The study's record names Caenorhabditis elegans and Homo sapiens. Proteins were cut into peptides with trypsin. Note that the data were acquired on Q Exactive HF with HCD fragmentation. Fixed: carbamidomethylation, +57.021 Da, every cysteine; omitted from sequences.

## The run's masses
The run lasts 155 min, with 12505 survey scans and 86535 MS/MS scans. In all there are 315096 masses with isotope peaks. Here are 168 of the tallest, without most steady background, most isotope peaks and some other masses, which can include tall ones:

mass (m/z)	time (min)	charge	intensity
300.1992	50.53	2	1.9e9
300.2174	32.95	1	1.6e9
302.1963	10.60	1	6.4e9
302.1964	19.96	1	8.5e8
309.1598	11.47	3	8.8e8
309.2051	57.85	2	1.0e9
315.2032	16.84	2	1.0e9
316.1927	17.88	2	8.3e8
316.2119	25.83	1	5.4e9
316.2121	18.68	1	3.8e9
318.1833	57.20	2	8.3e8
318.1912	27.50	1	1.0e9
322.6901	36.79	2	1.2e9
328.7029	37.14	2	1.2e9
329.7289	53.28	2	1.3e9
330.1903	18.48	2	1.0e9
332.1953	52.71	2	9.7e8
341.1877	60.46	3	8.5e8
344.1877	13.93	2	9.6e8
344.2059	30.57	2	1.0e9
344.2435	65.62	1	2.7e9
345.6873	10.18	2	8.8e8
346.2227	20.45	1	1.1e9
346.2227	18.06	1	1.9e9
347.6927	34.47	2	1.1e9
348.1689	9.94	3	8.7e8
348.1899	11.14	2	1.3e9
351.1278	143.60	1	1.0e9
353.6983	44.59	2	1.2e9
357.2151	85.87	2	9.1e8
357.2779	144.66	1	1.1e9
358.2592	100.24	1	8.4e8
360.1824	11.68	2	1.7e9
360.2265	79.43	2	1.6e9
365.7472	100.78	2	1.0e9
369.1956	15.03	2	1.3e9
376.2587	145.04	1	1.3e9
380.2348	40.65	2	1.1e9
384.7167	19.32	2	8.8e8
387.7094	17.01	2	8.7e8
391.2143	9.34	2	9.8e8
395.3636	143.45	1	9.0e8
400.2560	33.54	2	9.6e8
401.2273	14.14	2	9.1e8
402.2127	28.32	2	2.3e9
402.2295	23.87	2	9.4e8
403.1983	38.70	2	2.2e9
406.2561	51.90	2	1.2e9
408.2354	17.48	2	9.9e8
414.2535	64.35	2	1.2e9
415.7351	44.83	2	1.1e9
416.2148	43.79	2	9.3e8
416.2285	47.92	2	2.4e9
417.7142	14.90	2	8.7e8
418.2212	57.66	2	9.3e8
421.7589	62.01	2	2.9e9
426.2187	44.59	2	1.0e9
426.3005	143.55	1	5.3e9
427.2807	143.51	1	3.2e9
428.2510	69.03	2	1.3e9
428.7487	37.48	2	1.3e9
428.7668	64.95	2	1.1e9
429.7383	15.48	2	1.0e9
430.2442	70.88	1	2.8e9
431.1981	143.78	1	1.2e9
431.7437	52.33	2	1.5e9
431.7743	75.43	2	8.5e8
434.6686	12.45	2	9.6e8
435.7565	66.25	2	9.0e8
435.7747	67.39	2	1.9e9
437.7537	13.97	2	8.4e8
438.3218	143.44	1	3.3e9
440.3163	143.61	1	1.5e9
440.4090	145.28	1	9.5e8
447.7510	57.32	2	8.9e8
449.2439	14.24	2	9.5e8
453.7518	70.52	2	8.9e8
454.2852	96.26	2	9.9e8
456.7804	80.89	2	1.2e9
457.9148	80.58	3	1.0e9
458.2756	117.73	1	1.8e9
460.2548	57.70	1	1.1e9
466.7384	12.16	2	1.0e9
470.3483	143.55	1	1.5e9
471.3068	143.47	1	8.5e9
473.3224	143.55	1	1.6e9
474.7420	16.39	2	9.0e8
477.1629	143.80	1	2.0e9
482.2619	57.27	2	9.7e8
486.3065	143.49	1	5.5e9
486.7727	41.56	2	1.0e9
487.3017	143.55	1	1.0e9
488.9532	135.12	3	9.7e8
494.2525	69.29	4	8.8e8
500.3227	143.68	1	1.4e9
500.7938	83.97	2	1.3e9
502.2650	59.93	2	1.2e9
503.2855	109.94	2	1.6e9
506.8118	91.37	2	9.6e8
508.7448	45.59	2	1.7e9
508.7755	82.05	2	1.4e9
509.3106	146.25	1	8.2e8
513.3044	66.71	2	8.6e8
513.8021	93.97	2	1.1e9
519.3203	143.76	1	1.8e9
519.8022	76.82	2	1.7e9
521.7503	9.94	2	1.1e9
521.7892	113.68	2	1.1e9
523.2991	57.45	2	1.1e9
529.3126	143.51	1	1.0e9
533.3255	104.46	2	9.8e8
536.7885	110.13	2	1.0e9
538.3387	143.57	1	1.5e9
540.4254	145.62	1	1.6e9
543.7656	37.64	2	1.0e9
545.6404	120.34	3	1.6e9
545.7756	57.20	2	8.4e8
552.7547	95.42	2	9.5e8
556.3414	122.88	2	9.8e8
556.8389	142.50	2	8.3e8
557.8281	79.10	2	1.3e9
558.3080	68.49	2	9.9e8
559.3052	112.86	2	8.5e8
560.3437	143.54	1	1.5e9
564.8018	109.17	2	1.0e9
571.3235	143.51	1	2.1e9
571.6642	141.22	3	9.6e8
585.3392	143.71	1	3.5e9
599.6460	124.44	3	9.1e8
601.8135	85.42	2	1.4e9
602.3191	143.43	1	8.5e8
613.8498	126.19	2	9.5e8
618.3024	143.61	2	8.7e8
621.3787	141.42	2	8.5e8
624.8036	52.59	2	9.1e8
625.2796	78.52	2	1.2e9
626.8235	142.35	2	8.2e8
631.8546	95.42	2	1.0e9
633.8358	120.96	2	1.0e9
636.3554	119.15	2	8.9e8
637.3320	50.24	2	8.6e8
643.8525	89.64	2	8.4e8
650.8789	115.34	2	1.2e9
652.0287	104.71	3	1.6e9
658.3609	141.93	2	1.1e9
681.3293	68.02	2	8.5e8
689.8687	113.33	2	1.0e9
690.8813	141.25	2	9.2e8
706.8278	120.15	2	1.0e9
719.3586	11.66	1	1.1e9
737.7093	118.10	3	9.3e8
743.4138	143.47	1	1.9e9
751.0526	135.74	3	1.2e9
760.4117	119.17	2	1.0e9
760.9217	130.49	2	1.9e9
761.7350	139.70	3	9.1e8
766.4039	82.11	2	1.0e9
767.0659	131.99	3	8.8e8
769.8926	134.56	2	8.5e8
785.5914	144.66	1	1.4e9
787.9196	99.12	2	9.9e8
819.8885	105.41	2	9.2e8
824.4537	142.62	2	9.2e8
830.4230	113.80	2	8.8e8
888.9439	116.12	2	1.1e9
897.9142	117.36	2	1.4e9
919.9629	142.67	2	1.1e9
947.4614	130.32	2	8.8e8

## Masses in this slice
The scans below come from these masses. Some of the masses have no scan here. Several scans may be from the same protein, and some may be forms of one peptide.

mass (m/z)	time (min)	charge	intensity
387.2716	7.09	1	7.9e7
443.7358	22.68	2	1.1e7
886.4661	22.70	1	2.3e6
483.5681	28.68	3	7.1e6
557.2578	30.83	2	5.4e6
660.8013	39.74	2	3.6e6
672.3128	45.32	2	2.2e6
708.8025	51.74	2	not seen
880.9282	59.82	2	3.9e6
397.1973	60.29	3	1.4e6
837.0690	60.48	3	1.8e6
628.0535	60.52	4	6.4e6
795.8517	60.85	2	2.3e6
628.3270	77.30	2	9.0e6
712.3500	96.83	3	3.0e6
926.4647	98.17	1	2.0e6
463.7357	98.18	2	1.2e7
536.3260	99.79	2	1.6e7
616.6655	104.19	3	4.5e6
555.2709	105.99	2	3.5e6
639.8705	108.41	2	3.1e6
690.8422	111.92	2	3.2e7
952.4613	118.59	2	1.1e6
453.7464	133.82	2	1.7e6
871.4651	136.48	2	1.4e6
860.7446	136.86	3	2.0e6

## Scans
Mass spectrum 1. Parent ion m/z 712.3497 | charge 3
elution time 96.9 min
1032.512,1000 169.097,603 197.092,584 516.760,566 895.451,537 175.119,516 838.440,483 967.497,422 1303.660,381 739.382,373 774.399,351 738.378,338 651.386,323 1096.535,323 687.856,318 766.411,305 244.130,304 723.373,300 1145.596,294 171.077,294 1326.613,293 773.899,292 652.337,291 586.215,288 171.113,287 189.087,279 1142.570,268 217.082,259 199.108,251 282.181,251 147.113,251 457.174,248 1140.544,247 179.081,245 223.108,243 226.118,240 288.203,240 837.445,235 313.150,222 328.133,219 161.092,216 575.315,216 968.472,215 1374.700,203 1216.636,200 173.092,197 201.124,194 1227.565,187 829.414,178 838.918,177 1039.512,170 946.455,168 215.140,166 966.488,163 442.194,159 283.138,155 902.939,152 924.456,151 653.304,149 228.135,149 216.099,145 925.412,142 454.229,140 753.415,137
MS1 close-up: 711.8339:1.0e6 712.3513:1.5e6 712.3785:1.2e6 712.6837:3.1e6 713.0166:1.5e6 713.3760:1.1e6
Assignments: 175.119 = y1 +R | 288.203 = y2 +I | 651.386 = y5 +SLY | 766.411 = y6 +D | 895.451 = y7 +E | 1032.512 = y8 +H | 516.760 = y8^2 | 1145.596 = y9 +I | 1216.636 = y10 +A | 1303.660 = y11 +S | 652.337 = y11^2 | 1374.700 = y12 +A | 687.856 = y12^2 | 723.373 = y13^2 +A | 773.899 = y14^2 +T | 902.939 = y16^2 +EE | 946.455 = y17^2 +S | 244.130 = b3 +AAT | 829.414 = y15-18^2 | 226.118 = b3-18 | 313.150 = b4-18 | 442.194 = b5-18 | 161.092 = int TS-28 | 171.077 = int TS-18 | 173.092 = int AT | 189.087 = int TS | 201.124 = int SL | 217.082 = int SE | 774.399 = y14^2+i
Candidate: AATSEETAASAIHEDSLYIR
Match confidence: very high
From: Ryanodine receptor (unc-68, A0A2C9C3E8)

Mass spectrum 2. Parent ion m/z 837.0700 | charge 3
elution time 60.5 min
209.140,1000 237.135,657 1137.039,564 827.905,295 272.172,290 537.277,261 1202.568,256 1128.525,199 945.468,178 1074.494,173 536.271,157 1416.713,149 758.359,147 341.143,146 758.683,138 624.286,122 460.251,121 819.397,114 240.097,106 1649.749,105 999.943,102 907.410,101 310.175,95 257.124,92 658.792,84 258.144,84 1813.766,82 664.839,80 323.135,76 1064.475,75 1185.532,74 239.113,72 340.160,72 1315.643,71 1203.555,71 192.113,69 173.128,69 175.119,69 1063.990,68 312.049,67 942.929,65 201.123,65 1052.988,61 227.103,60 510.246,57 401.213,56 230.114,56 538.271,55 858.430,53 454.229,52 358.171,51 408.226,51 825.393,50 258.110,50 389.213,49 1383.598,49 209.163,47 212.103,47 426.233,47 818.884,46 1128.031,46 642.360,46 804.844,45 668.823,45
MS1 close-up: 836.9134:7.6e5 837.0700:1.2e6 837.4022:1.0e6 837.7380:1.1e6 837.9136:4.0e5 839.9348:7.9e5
Assignments: 389.213 = y3 +NQK | 460.251 = y4 +A | 668.823 = y11^2 | 825.393 = y14^2 +PSE | 1052.988 = y18^2 | 1137.039 = y20^2 +PA | 758.359 = y20^3 | 237.135 = b2 +HV | 258.144 = y2-17 | 1128.031 = y20-18^2 | 1128.525 = y20-17^2 | 209.140 = a2 | 510.246 = int PAGFH | 624.286 = int PAGFHN
Candidate: HVPAGFHNPSEDRYVVEDANQK
Match confidence: high
From: Cell division cycle 5-like protein (cdc-5l, G5EFC4)

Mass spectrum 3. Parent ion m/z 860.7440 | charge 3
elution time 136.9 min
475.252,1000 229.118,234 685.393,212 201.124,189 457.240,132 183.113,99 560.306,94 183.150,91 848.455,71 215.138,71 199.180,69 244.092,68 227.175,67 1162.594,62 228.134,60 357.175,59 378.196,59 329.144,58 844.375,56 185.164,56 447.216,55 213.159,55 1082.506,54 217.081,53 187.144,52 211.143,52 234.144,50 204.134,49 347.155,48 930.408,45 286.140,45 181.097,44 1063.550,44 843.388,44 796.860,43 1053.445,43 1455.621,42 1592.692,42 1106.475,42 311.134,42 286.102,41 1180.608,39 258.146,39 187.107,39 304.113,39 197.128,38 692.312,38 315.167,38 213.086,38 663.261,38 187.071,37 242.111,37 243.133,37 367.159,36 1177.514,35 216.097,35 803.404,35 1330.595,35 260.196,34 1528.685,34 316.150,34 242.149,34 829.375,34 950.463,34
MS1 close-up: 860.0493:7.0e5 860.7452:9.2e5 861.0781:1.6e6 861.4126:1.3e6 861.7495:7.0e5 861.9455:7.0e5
Assignments: 234.144 = y2 +SK | 378.196 = y4 +GS | 475.252 = y5 +P | 685.393 = y7 +PI | 848.455 = y8 +Y | 1082.506 = y10 +SM(ox) | 1592.692 = y14 | 796.860 = y14^2 | 229.118 = b2 +LD | 316.150 = b3 +S | 663.261 = b6 +SEM | 457.240 = y5-18 | 950.463 = y17-18^2 | 201.124 = a2 | 183.150 = int PI-28 | 185.164 = int LV-28 | 199.180 = int LL-28 | 211.143 = int PI | 213.159 = int LV | 216.097 = int QS | 217.081 = int SE | 227.175 = int LL | 242.111 = int PGS | 286.102 = int SSE-18 | 304.113 = int SSE | 329.144 = int PGSS
Candidate: LDSSEMLLVHNMQSM(ox)YPIPGSSK
Match confidence: high
Other candidates: LDSSEMLLVHNM(ox)QSMYPIPGSSK - very low
Positional isomers that this scan does not fully resolve.
From: Letm1 RBD domain-containing protein (CELE_F30F8.9, Q8I4K3)

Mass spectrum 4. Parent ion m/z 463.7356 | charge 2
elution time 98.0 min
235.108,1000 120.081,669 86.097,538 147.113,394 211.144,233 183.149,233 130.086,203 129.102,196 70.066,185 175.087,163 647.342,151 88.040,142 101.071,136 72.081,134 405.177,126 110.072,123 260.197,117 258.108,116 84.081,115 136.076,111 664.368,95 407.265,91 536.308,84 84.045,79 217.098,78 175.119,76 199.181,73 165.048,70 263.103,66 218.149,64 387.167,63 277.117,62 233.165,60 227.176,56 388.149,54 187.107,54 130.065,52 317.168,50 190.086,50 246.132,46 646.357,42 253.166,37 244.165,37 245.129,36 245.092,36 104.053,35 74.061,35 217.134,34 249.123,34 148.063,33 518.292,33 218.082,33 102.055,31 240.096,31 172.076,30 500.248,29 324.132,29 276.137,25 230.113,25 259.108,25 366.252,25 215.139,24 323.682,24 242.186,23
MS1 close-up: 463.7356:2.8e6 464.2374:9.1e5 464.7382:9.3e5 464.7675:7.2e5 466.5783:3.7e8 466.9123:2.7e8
Assignments: 147.113 = y1 +K | 260.197 = y2 +I | 407.265 = y3 +F | 536.308 = y4 +E | 664.368 = y5 +Q | 263.103 = b2 +DF | 129.102 = y1-18 | 130.086 = y1-17 | 242.186 = y2-18 | 518.292 = y4-18 | 646.357 = y5-18 | 647.342 = y5-17 | 323.682 = y5-18^2 | 245.092 = b2-18 | 88.040 = a1 | 235.108 = a2 | 230.113 = int QE-28 | 240.096 = int QE-18 | 249.123 = int EF-28 | 258.108 = int QE | 259.108 = int EF-18 | 276.137 = int FQ | 277.117 = int EF | 387.167 = int FQE-18 | 405.177 = int FQE | 84.045 = imm(E-18) | 84.081 = imm(K-17) | 86.097 = imm(L/I) | 101.071 = imm(Q) | 102.055 = imm(E) | 120.081 = imm(F)
Candidate: DFQEFIK
Match confidence: very high
From: SXP/RAL-2 family protein Ani s 5-like cation-binding domain-containing protein (srlf-34, Q23683)

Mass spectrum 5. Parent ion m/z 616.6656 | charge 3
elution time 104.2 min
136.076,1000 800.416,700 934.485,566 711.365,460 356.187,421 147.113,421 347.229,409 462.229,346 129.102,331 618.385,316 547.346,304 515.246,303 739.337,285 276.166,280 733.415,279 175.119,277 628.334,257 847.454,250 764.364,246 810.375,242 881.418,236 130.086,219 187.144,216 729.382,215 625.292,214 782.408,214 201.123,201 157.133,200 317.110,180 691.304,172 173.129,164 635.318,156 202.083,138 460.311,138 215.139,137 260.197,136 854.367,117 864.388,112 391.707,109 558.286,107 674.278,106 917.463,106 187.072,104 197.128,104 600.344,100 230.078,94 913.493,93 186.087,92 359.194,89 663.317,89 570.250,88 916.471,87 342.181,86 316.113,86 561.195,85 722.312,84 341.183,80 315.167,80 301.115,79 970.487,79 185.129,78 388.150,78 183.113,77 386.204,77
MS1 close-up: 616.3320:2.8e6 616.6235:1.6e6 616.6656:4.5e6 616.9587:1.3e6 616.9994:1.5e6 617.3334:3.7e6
Assignments: 147.113 = y1 +K | 260.197 = y2 +I | 347.229 = y3 +S | 460.311 = y4 +L | 547.346 = y5 +S | 618.385 = y6 +A | 733.415 = y7 +D | 847.454 = y8 +N | 934.485 = y9 +S | 315.167 = b3 +KAD | 386.204 = b4 +A | 515.246 = b5 +E | 628.334 = b6 +L | 729.382 = b7 +T | 800.416 = b8 +A | 913.493 = b9 +I | 129.102 = y1-18 | 130.086 = y1-17 | 916.471 = y9-18 | 917.463 = y9-17 | 183.113 = b2-17 | 711.365 = b7-18 | 356.187 = b7-18^2 | 782.408 = b8-18 | 391.707 = b8-18^2 | 157.133 = int AI-28 | 173.129 = int IS-28 | 185.129 = int AI | 187.072 = int AD | 187.144 = int LT-28 | 197.128 = int LT-18 | 201.123 = int IS | 202.083 = int SN | 215.139 = int LT | 230.078 = int ND | 301.115 = int NDA | 316.113 = int DAE | 317.110 = int SND | 359.194 = int ASLS
Candidate: KADAELTAISNDASLSIK isolated at M+1
Match confidence: very high
From: SXP/RAL-2 family protein Ani s 5-like cation-binding domain-containing protein (srlf-34, Q23683)

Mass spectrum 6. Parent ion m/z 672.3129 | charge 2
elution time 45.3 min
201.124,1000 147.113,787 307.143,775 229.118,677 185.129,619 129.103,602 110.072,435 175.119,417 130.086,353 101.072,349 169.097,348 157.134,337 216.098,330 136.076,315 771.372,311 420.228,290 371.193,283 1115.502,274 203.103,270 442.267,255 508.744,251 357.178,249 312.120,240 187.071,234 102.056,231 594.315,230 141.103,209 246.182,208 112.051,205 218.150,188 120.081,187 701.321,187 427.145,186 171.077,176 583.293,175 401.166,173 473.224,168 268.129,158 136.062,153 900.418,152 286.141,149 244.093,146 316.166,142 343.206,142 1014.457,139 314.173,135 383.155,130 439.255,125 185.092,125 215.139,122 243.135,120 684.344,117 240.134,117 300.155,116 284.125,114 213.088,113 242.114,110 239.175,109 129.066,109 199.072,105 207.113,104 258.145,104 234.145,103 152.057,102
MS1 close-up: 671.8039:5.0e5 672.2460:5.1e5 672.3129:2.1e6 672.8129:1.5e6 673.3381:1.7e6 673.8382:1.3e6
Assignments: 147.113 = y1 +K | 307.143 = y2 +C | 420.228 = y3 +I | 583.293 = y4 +Y | 684.344 = y5 +T | 771.372 = y6 +S | 900.418 = y7 +E | 1014.457 = y8 +N | 1115.502 = y9 +T | 229.118 = b2 +VE | 129.103 = y1-18 | 130.086 = y1-17 | 201.124 = a2 | 102.056 = imm(E) | 136.076 = imm(Y)
Candidate: VETNESTYICK
Match confidence: very high
From: Guanine nucleotide exchange factor MSS4 (mdt-9, Q0KHC0)

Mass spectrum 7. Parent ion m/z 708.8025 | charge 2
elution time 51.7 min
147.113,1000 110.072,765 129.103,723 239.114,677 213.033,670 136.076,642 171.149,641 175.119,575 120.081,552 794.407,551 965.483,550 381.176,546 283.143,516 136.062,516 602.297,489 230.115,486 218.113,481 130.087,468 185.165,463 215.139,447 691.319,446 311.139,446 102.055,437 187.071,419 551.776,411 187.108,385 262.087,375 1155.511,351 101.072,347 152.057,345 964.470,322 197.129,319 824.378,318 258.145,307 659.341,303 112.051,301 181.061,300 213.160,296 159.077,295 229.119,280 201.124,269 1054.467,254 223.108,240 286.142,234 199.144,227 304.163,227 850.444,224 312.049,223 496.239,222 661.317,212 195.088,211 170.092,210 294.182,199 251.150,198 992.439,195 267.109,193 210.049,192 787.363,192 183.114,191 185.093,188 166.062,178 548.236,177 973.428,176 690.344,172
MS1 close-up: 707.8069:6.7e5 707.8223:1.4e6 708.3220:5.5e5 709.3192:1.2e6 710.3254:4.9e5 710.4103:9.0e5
Assignments: 175.119 = y1 +R | 304.163 = y2 +E | 548.236 = y4 +DE | 661.317 = y5 +L | 824.378 = y6 +Y | 1054.467 = y8 +TE | 1155.511 = y9 +T | 262.087 = b2 +NM(ox) | 102.055 = imm(E) | 136.076 = imm(Y)
Candidate: NM(ox)TTEYLDEER
Match confidence: high
From: Guanine nucleotide exchange factor MSS4 (mdt-9, Q0KHC0)

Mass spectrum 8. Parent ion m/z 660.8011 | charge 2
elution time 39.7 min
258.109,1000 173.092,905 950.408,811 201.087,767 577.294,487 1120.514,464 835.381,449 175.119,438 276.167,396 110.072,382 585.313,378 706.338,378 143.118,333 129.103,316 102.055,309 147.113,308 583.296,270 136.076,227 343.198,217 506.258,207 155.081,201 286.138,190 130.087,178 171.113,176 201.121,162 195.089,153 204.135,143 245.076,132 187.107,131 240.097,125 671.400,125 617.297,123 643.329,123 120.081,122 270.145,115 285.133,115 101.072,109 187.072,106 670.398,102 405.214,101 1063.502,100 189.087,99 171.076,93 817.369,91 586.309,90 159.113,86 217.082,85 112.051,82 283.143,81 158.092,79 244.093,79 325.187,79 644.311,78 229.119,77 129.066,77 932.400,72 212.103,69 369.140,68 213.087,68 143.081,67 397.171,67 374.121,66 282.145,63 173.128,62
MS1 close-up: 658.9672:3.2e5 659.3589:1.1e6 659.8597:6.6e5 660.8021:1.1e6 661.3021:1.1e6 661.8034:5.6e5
Assignments: 175.119 = y1 +R | 276.167 = y2 +T | 405.214 = y3 +E | 506.258 = y4 +T | 577.294 = y5 +A | 706.338 = y6 +E | 835.381 = y7 +E | 950.408 = y8 +D | 1063.502 = y9 +L | 1120.514 = y10 +G | 201.087 = b2 +AE | 258.109 = b3 +G | 158.092 = y1-17 | 817.369 = y7-18 | 932.400 = y8-18 | 240.097 = b3-18 | 173.092 = a2 | 143.118 = int GL-28 | 171.113 = int GL | 187.072 = int EG | 217.082 = int DE-28 | 229.119 = int LD | 245.076 = int DE | 286.138 = int GLD | 374.121 = int DEE | 102.055 = imm(E)
Candidate: AEGLDEEATETR
Match confidence: very high
From: Cell division cycle 5-like protein (cdc-5l, G5EFC4)

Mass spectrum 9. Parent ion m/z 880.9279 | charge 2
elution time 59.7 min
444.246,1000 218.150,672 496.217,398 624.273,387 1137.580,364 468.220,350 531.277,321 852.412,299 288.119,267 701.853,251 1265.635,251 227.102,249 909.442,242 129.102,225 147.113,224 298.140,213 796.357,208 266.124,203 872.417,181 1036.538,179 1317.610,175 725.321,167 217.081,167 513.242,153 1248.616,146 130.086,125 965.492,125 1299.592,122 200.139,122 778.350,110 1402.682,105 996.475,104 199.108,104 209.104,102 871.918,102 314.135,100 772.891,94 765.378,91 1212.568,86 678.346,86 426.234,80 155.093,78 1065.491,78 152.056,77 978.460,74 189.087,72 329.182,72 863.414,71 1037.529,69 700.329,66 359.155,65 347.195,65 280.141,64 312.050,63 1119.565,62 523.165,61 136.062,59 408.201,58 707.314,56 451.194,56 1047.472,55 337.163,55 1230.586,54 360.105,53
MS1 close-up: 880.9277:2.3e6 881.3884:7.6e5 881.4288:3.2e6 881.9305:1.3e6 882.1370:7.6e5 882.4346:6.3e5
Assignments: 147.113 = y1 +K | 218.150 = y2 +A | 347.195 = y3 +E | 444.246 = y4 +P | 531.277 = y5 +S | 678.346 = y6 +F | 765.378 = y7 +S | 852.412 = y8 +S | 965.492 = y9 +I | 1036.538 = y10 +A | 1137.580 = y11 +T | 1265.635 = y12 +Q | 1402.682 = y13 +H | 701.853 = y13^2 | 772.891 = y15^2 +AA | 217.081 = b2 +SE | 288.119 = b3 +A | 359.155 = b4 +A | 496.217 = b5 +H | 624.273 = b6 +Q | 725.321 = b7 +T | 796.357 = b8 +A | 909.442 = b9 +I | 996.475 = b10 +S | 1230.586 = b12 +SF | 1317.610 = b13 +S | 129.102 = y1-18 | 130.086 = y1-17 | 200.139 = y2-18 | 329.182 = y3-18 | 426.234 = y4-18 | 1119.565 = y11-18 | 1248.616 = y12-17 | 707.314 = b7-18 | 778.350 = b8-18 | 978.460 = b10-18 | 1065.491 = b11-18 | 1212.568 = b12-18 | 1299.592 = b13-18 | 189.087 = a2 | 468.220 = a5 | 871.918 = prec-18^2 | 872.417 = prec-17^2 | 199.108 = int PE-28 | 209.104 = int AH | 227.102 = int PE | 266.124 = int HQ | 280.141 = int AAH | 298.140 = int PEA | 314.135 = int SPE | 337.163 = int AHQ | 408.201 = int AAHQ
Candidate: SEAAHQTAISSFSPEAK
Match confidence: very high
From: SXP/RAL-2 family protein Ani s 5-like cation-binding domain-containing protein (srlf-34, Q23683)

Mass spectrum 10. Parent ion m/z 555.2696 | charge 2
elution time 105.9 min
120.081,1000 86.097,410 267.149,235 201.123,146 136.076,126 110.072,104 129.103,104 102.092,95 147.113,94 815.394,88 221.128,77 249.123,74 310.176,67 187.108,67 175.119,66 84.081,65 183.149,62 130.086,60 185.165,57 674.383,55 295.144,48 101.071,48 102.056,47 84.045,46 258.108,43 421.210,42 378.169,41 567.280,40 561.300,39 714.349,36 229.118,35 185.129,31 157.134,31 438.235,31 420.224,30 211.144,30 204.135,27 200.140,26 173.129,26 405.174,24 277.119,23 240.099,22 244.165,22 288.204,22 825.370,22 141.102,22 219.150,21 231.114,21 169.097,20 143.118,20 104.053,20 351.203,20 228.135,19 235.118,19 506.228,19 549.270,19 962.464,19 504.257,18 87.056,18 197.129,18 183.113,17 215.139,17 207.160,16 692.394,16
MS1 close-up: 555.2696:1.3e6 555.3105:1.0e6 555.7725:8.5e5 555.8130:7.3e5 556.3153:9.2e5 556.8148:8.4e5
Assignments: 147.113 = y1 +K | 310.176 = y2 +Y | 438.235 = y3 +Q | 567.280 = y4 +E | 714.349 = y5 +F | 815.394 = y6 +T | 962.464 = y7 +F | 295.144 = b2 +FF | 129.103 = y1-18 | 130.086 = y1-17 | 420.224 = y3-18 | 421.210 = y3-17 | 549.270 = y4-18 | 267.149 = a2 | 221.128 = int FT-28 | 231.114 = int FT-18 | 240.099 = int EQ-18 | 249.123 = int FT | 258.108 = int EQ | 277.119 = int FE | 378.169 = int TFE | 405.174 = int FEQ | 506.228 = int TFEQ | 84.045 = imm(E-18) | 84.081 = imm(K-17) | 101.071 = imm(Q) | 102.056 = imm(E) | 120.081 = imm(F) | 136.076 = imm(Y)
Candidate: FFTFEQYK
Match confidence: very high
From: Mitochondrial 2-oxodicarboxylate carrier (slc-25a21, O62347)

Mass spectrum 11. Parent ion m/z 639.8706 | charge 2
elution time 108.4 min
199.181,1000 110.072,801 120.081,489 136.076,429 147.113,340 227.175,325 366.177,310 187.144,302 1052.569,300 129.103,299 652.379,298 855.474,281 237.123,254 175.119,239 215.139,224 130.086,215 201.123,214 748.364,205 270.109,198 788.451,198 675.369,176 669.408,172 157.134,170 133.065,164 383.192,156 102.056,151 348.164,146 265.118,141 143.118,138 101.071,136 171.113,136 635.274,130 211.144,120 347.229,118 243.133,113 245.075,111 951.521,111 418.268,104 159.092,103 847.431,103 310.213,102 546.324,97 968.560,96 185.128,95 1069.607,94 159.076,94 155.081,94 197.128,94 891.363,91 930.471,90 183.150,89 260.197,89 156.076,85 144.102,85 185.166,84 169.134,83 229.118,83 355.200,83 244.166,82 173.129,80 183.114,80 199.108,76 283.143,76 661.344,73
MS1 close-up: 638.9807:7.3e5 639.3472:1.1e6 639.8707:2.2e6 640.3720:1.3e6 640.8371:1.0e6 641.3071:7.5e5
Assignments: 147.113 = y1 +K | 260.197 = y2 +L | 347.229 = y3 +S | 418.268 = y4 +A | 546.324 = y5 +Q | 675.369 = y6 +E | 788.451 = y7 +L | 951.521 = y8 +Y | 1052.569 = y9 +T | 227.175 = b2 +LI | 129.103 = y1-18 | 130.086 = y1-17 | 310.213 = b3-18 | 199.181 = a2 | 101.071 = imm(Q) | 102.056 = imm(E) | 136.076 = imm(Y)
Candidate: LITYLEQASLK
Match confidence: very high
From: Ryanodine receptor (unc-68, A0A2C9C3E8)

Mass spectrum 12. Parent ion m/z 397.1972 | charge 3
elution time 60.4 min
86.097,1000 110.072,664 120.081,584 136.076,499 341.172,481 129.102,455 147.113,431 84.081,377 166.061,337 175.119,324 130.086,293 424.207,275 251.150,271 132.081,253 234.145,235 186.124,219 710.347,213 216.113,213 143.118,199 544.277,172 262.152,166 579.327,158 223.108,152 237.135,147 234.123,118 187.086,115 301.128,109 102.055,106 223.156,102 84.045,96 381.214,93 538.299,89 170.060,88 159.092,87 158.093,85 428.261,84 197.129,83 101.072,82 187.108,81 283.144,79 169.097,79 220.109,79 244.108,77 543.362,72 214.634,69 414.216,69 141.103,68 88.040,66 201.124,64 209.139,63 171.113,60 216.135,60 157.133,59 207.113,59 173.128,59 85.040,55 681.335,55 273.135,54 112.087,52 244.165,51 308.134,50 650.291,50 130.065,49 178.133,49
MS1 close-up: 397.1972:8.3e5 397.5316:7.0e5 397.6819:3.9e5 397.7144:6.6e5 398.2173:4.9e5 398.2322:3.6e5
Assignments: 175.119 = y1 +R | 262.152 = y2 +S | 538.299 = y4 +LY | 710.347 = y6 +GD | 424.207 = y7^2 +H | 244.108 = b2 +GW | 158.093 = y1-17 | 216.113 = a2 | 86.097 = imm(L/I) | 88.040 = imm(D) | 110.072 = imm(H) | 112.087 = imm(R-17) | 136.076 = imm(Y) | 159.092 = imm(W)
Candidate: GWVHGDLYSR
Match confidence: high
From: Ryanodine receptor (unc-68, A0A2C9C3E8)

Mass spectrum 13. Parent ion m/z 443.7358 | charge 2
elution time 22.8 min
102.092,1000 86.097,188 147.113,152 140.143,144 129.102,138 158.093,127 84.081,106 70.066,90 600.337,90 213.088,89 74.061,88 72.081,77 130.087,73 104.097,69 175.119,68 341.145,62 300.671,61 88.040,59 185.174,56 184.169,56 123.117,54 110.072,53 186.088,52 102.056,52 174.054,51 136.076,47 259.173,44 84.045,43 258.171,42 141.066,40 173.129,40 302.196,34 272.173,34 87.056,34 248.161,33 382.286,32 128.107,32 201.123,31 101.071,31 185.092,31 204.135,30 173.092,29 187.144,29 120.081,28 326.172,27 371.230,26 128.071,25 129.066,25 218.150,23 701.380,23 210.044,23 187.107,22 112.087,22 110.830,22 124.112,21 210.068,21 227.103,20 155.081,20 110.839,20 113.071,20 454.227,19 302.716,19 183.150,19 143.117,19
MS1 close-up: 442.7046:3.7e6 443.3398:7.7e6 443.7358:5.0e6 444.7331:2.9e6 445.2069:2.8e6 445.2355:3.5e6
Assignments: 147.113 = y1 +K | 600.337 = y5 | 300.671 = y5^2 | 701.380 = y6 +T | 186.088 = b2 +NA | 129.102 = y1-18 | 130.087 = y1-17 | 371.230 = y3-17 | 87.056 = a1 | 158.093 = a2 | 341.145 = int PDQ | 454.227 = int PDQL | 70.066 = imm(P) | 74.061 = imm(T) | 84.045 = imm(Q-17) | 84.081 = imm(K-17) | 86.097 = imm(L/I) | 88.040 = imm(D) | 101.071 = imm(Q)
Candidate: NATPDQLK
Match confidence: high
From: SXP/RAL-2 family protein Ani s 5-like cation-binding domain-containing protein (srlf-34, Q23683)

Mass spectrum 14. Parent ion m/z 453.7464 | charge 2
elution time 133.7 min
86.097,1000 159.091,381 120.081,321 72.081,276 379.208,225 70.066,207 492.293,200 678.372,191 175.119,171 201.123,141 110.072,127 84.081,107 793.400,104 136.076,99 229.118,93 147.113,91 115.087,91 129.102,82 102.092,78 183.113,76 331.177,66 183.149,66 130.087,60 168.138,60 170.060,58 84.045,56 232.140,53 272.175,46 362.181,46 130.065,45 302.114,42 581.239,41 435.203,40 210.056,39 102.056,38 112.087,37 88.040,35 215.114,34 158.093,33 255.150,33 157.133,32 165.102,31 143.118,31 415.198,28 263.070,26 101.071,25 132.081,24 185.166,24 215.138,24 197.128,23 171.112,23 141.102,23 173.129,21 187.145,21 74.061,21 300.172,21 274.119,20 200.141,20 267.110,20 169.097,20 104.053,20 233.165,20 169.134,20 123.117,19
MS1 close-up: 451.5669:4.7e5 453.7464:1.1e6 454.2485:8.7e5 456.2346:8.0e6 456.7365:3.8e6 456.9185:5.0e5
Assignments: 175.119 = y1 +R | 232.140 = y2 +G | 379.208 = y3 +F | 492.293 = y4 +L | 678.372 = y5 +W | 793.400 = y6 +D | 229.118 = b2 +LD | 415.198 = b3 +W | 158.093 = y1-17 | 215.114 = y2-17 | 362.181 = y3-17 | 331.177 = y5-17^2 | 201.123 = a2 | 272.175 = int WL-28 | 274.119 = int DW-28 | 300.172 = int WL | 302.114 = int DW | 86.097 = imm(L/I) | 88.040 = imm(D) | 112.087 = imm(R-17) | 120.081 = imm(F) | 159.091 = imm(W)
Candidate: LDWLFGR
Match confidence: very high
From: Ryanodine receptor (unc-68, A0A2C9C3E8)

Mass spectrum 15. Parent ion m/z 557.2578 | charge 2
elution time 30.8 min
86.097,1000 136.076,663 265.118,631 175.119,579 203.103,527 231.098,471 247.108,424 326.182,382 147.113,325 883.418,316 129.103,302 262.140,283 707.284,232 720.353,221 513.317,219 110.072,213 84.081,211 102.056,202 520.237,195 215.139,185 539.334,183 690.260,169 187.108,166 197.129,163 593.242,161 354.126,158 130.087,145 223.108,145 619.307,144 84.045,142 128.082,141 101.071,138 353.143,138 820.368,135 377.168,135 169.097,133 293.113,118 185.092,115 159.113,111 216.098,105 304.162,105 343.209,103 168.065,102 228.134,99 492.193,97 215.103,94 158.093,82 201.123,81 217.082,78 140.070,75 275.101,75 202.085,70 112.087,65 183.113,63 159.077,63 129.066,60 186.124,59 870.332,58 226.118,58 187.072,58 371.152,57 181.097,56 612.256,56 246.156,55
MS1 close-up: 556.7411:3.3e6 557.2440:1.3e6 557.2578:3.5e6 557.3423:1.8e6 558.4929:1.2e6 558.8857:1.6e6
Assignments: 175.119 = y1 +R | 304.162 = y2 +Q(deam) | 520.237 = y4 +SE | 619.307 = y5 +V | 720.353 = y6 +T | 883.418 = y7 +Y | 231.098 = b2 +TE | 158.093 = y1-17 | 203.103 = a2 | 84.045 = imm(E-18) | 102.056 = imm(E) | 112.087 = imm(R-17) | 136.076 = imm(Y)
Candidate: TEYTVSEQ(deam)R
Match confidence: very high
From: Large ribosomal subunit protein eL6 (rpl-6, P47991)

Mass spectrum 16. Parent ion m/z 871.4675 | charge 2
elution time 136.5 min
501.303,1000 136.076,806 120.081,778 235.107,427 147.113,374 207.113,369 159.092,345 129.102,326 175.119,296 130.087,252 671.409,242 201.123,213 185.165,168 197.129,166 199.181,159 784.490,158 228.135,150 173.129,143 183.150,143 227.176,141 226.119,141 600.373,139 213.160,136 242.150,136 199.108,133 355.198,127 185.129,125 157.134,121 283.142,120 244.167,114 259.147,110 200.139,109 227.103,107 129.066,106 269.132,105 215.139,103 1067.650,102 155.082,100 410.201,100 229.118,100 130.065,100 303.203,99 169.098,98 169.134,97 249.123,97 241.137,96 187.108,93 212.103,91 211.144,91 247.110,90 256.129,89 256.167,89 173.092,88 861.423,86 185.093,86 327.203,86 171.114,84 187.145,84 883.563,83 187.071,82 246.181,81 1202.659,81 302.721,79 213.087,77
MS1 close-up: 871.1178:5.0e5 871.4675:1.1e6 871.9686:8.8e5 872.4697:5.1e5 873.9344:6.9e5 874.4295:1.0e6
Assignments: 147.113 = y1 +K | 246.181 = y2 +V | 303.203 = y3 +G | 501.303 = y5 +PT | 600.373 = y6 +V | 671.409 = y7 +A | 784.490 = y8 +I | 883.563 = y9 +V | 235.107 = b2 +AY | 129.102 = y1-18 | 130.087 = y1-17 | 1067.650 = y11-64 | 207.113 = a2 | 155.082 = int AT-18 | 157.134 = int IA-28 | 169.134 = int VP-28 | 171.114 = int AV | 173.092 = int AT | 185.129 = int IA | 185.165 = int VI-28 | 197.129 = int VP | 199.108 = int PT | 213.160 = int VI | 247.110 = int M(ox)V | 256.129 = int PTG | 355.198 = int VPTG | 120.081 = imm(F) | 136.076 = imm(Y)
Candidate: AYFSAATM(ox)VIAVPTGVK
Match confidence: very high
From: Cytochrome c oxidase subunit 1 (ctc-1, P24893)

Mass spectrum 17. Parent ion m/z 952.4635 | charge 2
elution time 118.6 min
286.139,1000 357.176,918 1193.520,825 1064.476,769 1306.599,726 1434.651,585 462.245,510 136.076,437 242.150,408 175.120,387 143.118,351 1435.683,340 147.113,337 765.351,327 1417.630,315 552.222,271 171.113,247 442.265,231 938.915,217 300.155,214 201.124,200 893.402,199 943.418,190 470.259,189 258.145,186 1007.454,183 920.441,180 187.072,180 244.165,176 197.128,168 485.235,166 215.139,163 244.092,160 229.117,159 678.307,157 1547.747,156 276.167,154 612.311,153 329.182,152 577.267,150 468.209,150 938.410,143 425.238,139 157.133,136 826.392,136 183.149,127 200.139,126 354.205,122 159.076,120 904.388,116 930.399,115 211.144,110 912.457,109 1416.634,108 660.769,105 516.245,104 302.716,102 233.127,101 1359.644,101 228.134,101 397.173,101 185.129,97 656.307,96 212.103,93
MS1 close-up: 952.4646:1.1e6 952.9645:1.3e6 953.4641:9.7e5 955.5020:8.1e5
Assignments: 175.120 = y1 +R | 276.167 = y2 +T | 462.245 = y3 +W | 577.267 = y4 +D | 765.351 = y6 +ST | 893.402 = y7 +Q | 1007.454 = y8 +N | 1064.476 = y9 +G | 1193.520 = y10 +E | 1306.599 = y11 +L | 1434.651 = y12 +Q | 1547.747 = y13 +L | 171.113 = b2 +GI | 286.139 = b3 +D | 357.176 = b4 +A | 470.259 = b5 +L | 1416.634 = y12-18 | 1417.630 = y12-17 | 143.118 = a2 | 258.145 = a3 | 329.182 = a4 | 442.265 = a5 | 157.133 = int AL-28 | 159.076 = int DA-28 | 185.129 = int AL | 187.072 = int DA | 201.124 = int ID-28 | 229.117 = int ID | 242.150 = int LQ | 300.155 = int IDA
Candidate: GIDALQLEGNQSTDWTR
Match confidence: very high
From: Ryanodine receptor (unc-68, A0A2C9C3E8)

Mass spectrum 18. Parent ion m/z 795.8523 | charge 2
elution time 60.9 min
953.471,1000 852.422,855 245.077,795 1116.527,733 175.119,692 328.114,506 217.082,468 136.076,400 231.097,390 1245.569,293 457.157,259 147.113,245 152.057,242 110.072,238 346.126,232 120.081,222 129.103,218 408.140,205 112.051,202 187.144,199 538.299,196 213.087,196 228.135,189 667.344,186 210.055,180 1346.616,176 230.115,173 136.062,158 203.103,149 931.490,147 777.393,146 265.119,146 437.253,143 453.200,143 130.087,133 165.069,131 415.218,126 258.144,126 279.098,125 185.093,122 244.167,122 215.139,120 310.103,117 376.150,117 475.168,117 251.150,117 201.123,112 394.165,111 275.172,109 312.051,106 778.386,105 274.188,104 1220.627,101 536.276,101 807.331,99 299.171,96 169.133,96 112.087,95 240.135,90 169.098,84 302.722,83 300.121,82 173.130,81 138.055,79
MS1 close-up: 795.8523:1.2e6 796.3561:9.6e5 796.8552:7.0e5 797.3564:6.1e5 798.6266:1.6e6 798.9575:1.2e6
Assignments: 175.119 = y1 +R | 274.188 = y2 +V | 437.253 = y3 +Y | 538.299 = y4 +T | 667.344 = y5 +E | 852.422 = y7 +GQ | 953.471 = y8 +T | 1116.527 = y9 +Y | 1245.569 = y10 +E | 1346.616 = y11 +T | 245.077 = b2 +DE | 346.126 = b3 +T | 475.168 = b4 +E | 777.393 = y6-18 | 328.114 = b3-18 | 457.157 = b4-18 | 217.082 = a2 | 203.103 = int ET-28 | 213.087 = int ET-18 | 231.097 = int ET | 265.119 = int YT | 112.087 = imm(R-17) | 136.076 = imm(Y)
Candidate: DETEYTGQETYVR
Match confidence: very high
From: Ryanodine receptor (unc-68, A0A2C9C3E8)

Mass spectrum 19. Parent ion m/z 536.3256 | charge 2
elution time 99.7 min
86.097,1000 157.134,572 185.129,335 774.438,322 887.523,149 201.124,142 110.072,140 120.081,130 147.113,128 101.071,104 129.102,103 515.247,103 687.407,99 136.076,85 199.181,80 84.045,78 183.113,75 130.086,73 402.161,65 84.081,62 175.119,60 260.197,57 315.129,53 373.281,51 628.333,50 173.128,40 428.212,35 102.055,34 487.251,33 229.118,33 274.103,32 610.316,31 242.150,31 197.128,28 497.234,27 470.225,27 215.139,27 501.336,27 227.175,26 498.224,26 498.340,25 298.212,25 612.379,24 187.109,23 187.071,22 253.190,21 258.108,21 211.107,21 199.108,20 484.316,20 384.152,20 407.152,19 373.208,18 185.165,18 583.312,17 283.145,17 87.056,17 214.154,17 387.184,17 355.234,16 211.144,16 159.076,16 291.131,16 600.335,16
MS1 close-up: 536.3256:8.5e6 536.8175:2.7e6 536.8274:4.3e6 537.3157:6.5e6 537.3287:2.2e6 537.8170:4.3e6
Assignments: 147.113 = y1 +K | 260.197 = y2 +L | 373.281 = y3 +L | 501.336 = y4 +Q | 687.407 = y6 +GE | 774.438 = y7 +S | 887.523 = y8 +I | 185.129 = b2 +AL | 298.212 = b3 +I | 129.102 = y1-18 | 130.086 = y1-17 | 484.316 = y4-17 | 612.379 = y5-18 | 157.134 = a2 | 159.076 = int GE-28 | 173.128 = int IS-28 | 183.113 = int IS-18 | 187.071 = int GE | 199.181 = int LI-28 | 201.124 = int IS | 214.154 = int QL-28 | 227.175 = int LI | 242.150 = int QL | 258.108 = int EQ | 274.103 = int SGE | 315.129 = int GEQ | 355.234 = int QLL | 402.161 = int SGEQ | 428.212 = int GEQL | 84.045 = imm(E-18) | 84.081 = imm(K-17) | 86.097 = imm(L/I) | 101.071 = imm(Q) | 102.055 = imm(E)
Candidate: ALISGEQLLK
Match confidence: very high
From: Letm1 RBD domain-containing protein (CELE_F30F8.9, Q8I4K3)

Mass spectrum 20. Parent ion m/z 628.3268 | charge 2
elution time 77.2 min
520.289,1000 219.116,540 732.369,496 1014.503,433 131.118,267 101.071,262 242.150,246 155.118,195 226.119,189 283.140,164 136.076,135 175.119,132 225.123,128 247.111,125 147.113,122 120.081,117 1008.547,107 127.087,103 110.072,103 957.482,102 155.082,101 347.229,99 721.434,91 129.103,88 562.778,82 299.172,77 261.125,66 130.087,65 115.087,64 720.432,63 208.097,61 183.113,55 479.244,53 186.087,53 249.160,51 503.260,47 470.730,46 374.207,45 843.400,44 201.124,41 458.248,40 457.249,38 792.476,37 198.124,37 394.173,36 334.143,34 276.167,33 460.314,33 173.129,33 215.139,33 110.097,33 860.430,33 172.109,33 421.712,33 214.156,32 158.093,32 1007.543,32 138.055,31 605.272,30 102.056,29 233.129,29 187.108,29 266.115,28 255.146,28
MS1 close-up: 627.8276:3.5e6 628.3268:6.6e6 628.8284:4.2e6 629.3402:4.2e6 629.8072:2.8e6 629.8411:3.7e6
Assignments: 175.119 = y1 +R | 276.167 = y2 +T | 520.289 = y4 +PF | 732.369 = y6 +PD | 860.430 = y7 +Q | 957.482 = y8 +P | 479.244 = y8^2 | 1014.503 = y9 +G | 242.150 = b2 +IQ | 299.172 = b3 +G | 158.093 = y1-17 | 503.260 = y4-17 | 843.400 = y7-17 | 421.712 = y7-18^2 | 470.730 = y8-17^2 | 562.778 = y10-18^2 | 225.123 = b2-17 | 214.156 = a2 | 127.087 = int GP-28 | 155.082 = int GP | 186.087 = int QG | 198.124 = int PQ-28 | 226.119 = int PQ | 283.140 = int QGP | 101.071 = imm(Q) | 120.081 = imm(F)
Candidate: IQGPQPDPFTR
Match confidence: very high
From: Mitochondrial 2-oxodicarboxylate carrier (slc-25a21, O62347)

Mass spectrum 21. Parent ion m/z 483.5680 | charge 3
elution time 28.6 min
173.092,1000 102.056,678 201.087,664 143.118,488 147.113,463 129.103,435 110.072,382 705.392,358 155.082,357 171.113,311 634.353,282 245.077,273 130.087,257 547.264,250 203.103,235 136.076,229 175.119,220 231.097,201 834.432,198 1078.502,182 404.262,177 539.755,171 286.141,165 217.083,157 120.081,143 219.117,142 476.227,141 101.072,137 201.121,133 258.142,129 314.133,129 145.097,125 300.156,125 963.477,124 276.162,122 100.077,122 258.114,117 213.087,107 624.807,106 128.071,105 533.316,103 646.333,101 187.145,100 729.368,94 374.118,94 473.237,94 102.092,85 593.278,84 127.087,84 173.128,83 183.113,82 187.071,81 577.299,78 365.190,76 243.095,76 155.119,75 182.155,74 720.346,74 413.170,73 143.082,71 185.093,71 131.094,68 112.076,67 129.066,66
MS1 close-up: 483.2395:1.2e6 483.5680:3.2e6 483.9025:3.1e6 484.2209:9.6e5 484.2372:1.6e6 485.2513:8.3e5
Against scan 8, this peptide measures about 128.09 Da heavier. Shared peaks include scan 8's b2. Moved by the same mass: that scan's y2 to 404.262 (y3 here), y4 to 634.353 (y5 here), y5 to 705.392 (y6 here), y6 to 834.432 (y7 here), y7 to 963.477 (y8 here).
Assignments: 147.113 = y1 +K | 404.262 = y3 +TR | 634.353 = y5 +TE | 705.392 = y6 +A | 834.432 = y7 +E | 963.477 = y8 +E | 1078.502 = y9 +D | 539.755 = y9^2 | 624.807 = y11^2 +GL | 201.087 = b2 +AE | 129.103 = y1-18 | 130.087 = y1-17 | 473.237 = y8-18^2 | 173.092 = a2 | 286.141 = int GLD | 300.156 = int EGL | 374.118 = int DEE | 102.056 = imm(E)
Candidate: AEGLDEEATETRK
Match confidence: very high
From: Cell division cycle 5-like protein (cdc-5l, G5EFC4)

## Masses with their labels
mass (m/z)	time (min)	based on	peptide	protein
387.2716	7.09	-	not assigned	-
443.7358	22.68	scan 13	NATPDQLK	srlf-34
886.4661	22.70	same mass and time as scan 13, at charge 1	NATPDQLK	srlf-34
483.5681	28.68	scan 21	AEGLDEEATETRK	cdc-5l
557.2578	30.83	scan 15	TEYTVSEQ(deam)R	rpl-6
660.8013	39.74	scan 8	AEGLDEEATETR	cdc-5l
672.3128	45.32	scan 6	VETNESTYICK	mdt-9
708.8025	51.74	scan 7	NM(ox)TTEYLDEER	mdt-9
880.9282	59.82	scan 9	SEAAHQTAISSFSPEAK	srlf-34
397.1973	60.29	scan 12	GWVHGDLYSR	unc-68
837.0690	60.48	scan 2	HVPAGFHNPSEDRYVVEDANQK	cdc-5l
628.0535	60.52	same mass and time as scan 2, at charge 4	HVPAGFHNPSEDRYVVEDANQK	cdc-5l
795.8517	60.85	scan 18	DETEYTGQETYVR	unc-68
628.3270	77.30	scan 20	IQGPQPDPFTR	slc-25a21
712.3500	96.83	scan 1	AATSEETAASAIHEDSLYIR	unc-68
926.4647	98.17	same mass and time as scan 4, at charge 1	DFQEFIK	srlf-34
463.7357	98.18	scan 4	DFQEFIK	srlf-34
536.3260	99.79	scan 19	ALISGEQLLK	Letm1 RBD domain-containing protein (Q8I4K3)
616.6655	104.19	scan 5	KADAELTAISNDASLSIK isolated at M+1	srlf-34
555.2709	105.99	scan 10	FFTFEQYK	slc-25a21
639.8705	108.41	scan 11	LITYLEQASLK	unc-68
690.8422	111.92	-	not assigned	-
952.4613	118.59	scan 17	GIDALQLEGNQSTDWTR	unc-68
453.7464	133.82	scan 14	LDWLFGR	unc-68
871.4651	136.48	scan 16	AYFSAATM(ox)VIAVPTGVK	ctc-1
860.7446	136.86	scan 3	LDSSEMLLVHNMQSM(ox)YPIPGSSK (site uncertain)	Letm1 RBD domain-containing protein (Q8I4K3)

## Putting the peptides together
- Scans 1, 11, 12, 14, 17 and 18: 6 peptides of Ryanodine receptor (unc-68, A0A2C9C3E8). These scans cover residues 426-442, 553-559, 2992-3001, 3182-3192, 3958-3977 and 5162-5174 of its 5202 residues.
- Scans 2, 8 and 21: 3 peptides of Cell division cycle 5-like protein (cdc-5l, G5EFC4). These scans cover residues 111-123 and 221-242 of its 755 residues.
- Scans 3 and 19: 2 peptides of Letm1 RBD domain-containing protein (CELE_F30F8.9, Q8I4K3). These scans cover residues 162-171 and 190-212 of its 288 residues.
- Scans 4, 5, 9 and 13: 4 peptides of SXP/RAL-2 family protein Ani s 5-like cation-binding domain-containing protein (srlf-34, Q23683). These scans cover residues 29-36, 74-80 and 86-120 of its 147 residues.
- Scans 6 and 7: 2 peptides of Guanine nucleotide exchange factor MSS4 (mdt-9, Q0KHC0). These scans cover residues 29-39 and 49-59 of its 147 residues.
- Scans 10 and 20: 2 peptides of Mitochondrial 2-oxodicarboxylate carrier (slc-25a21, O62347). These scans cover residues 79-86 and 225-235 of its 289 residues.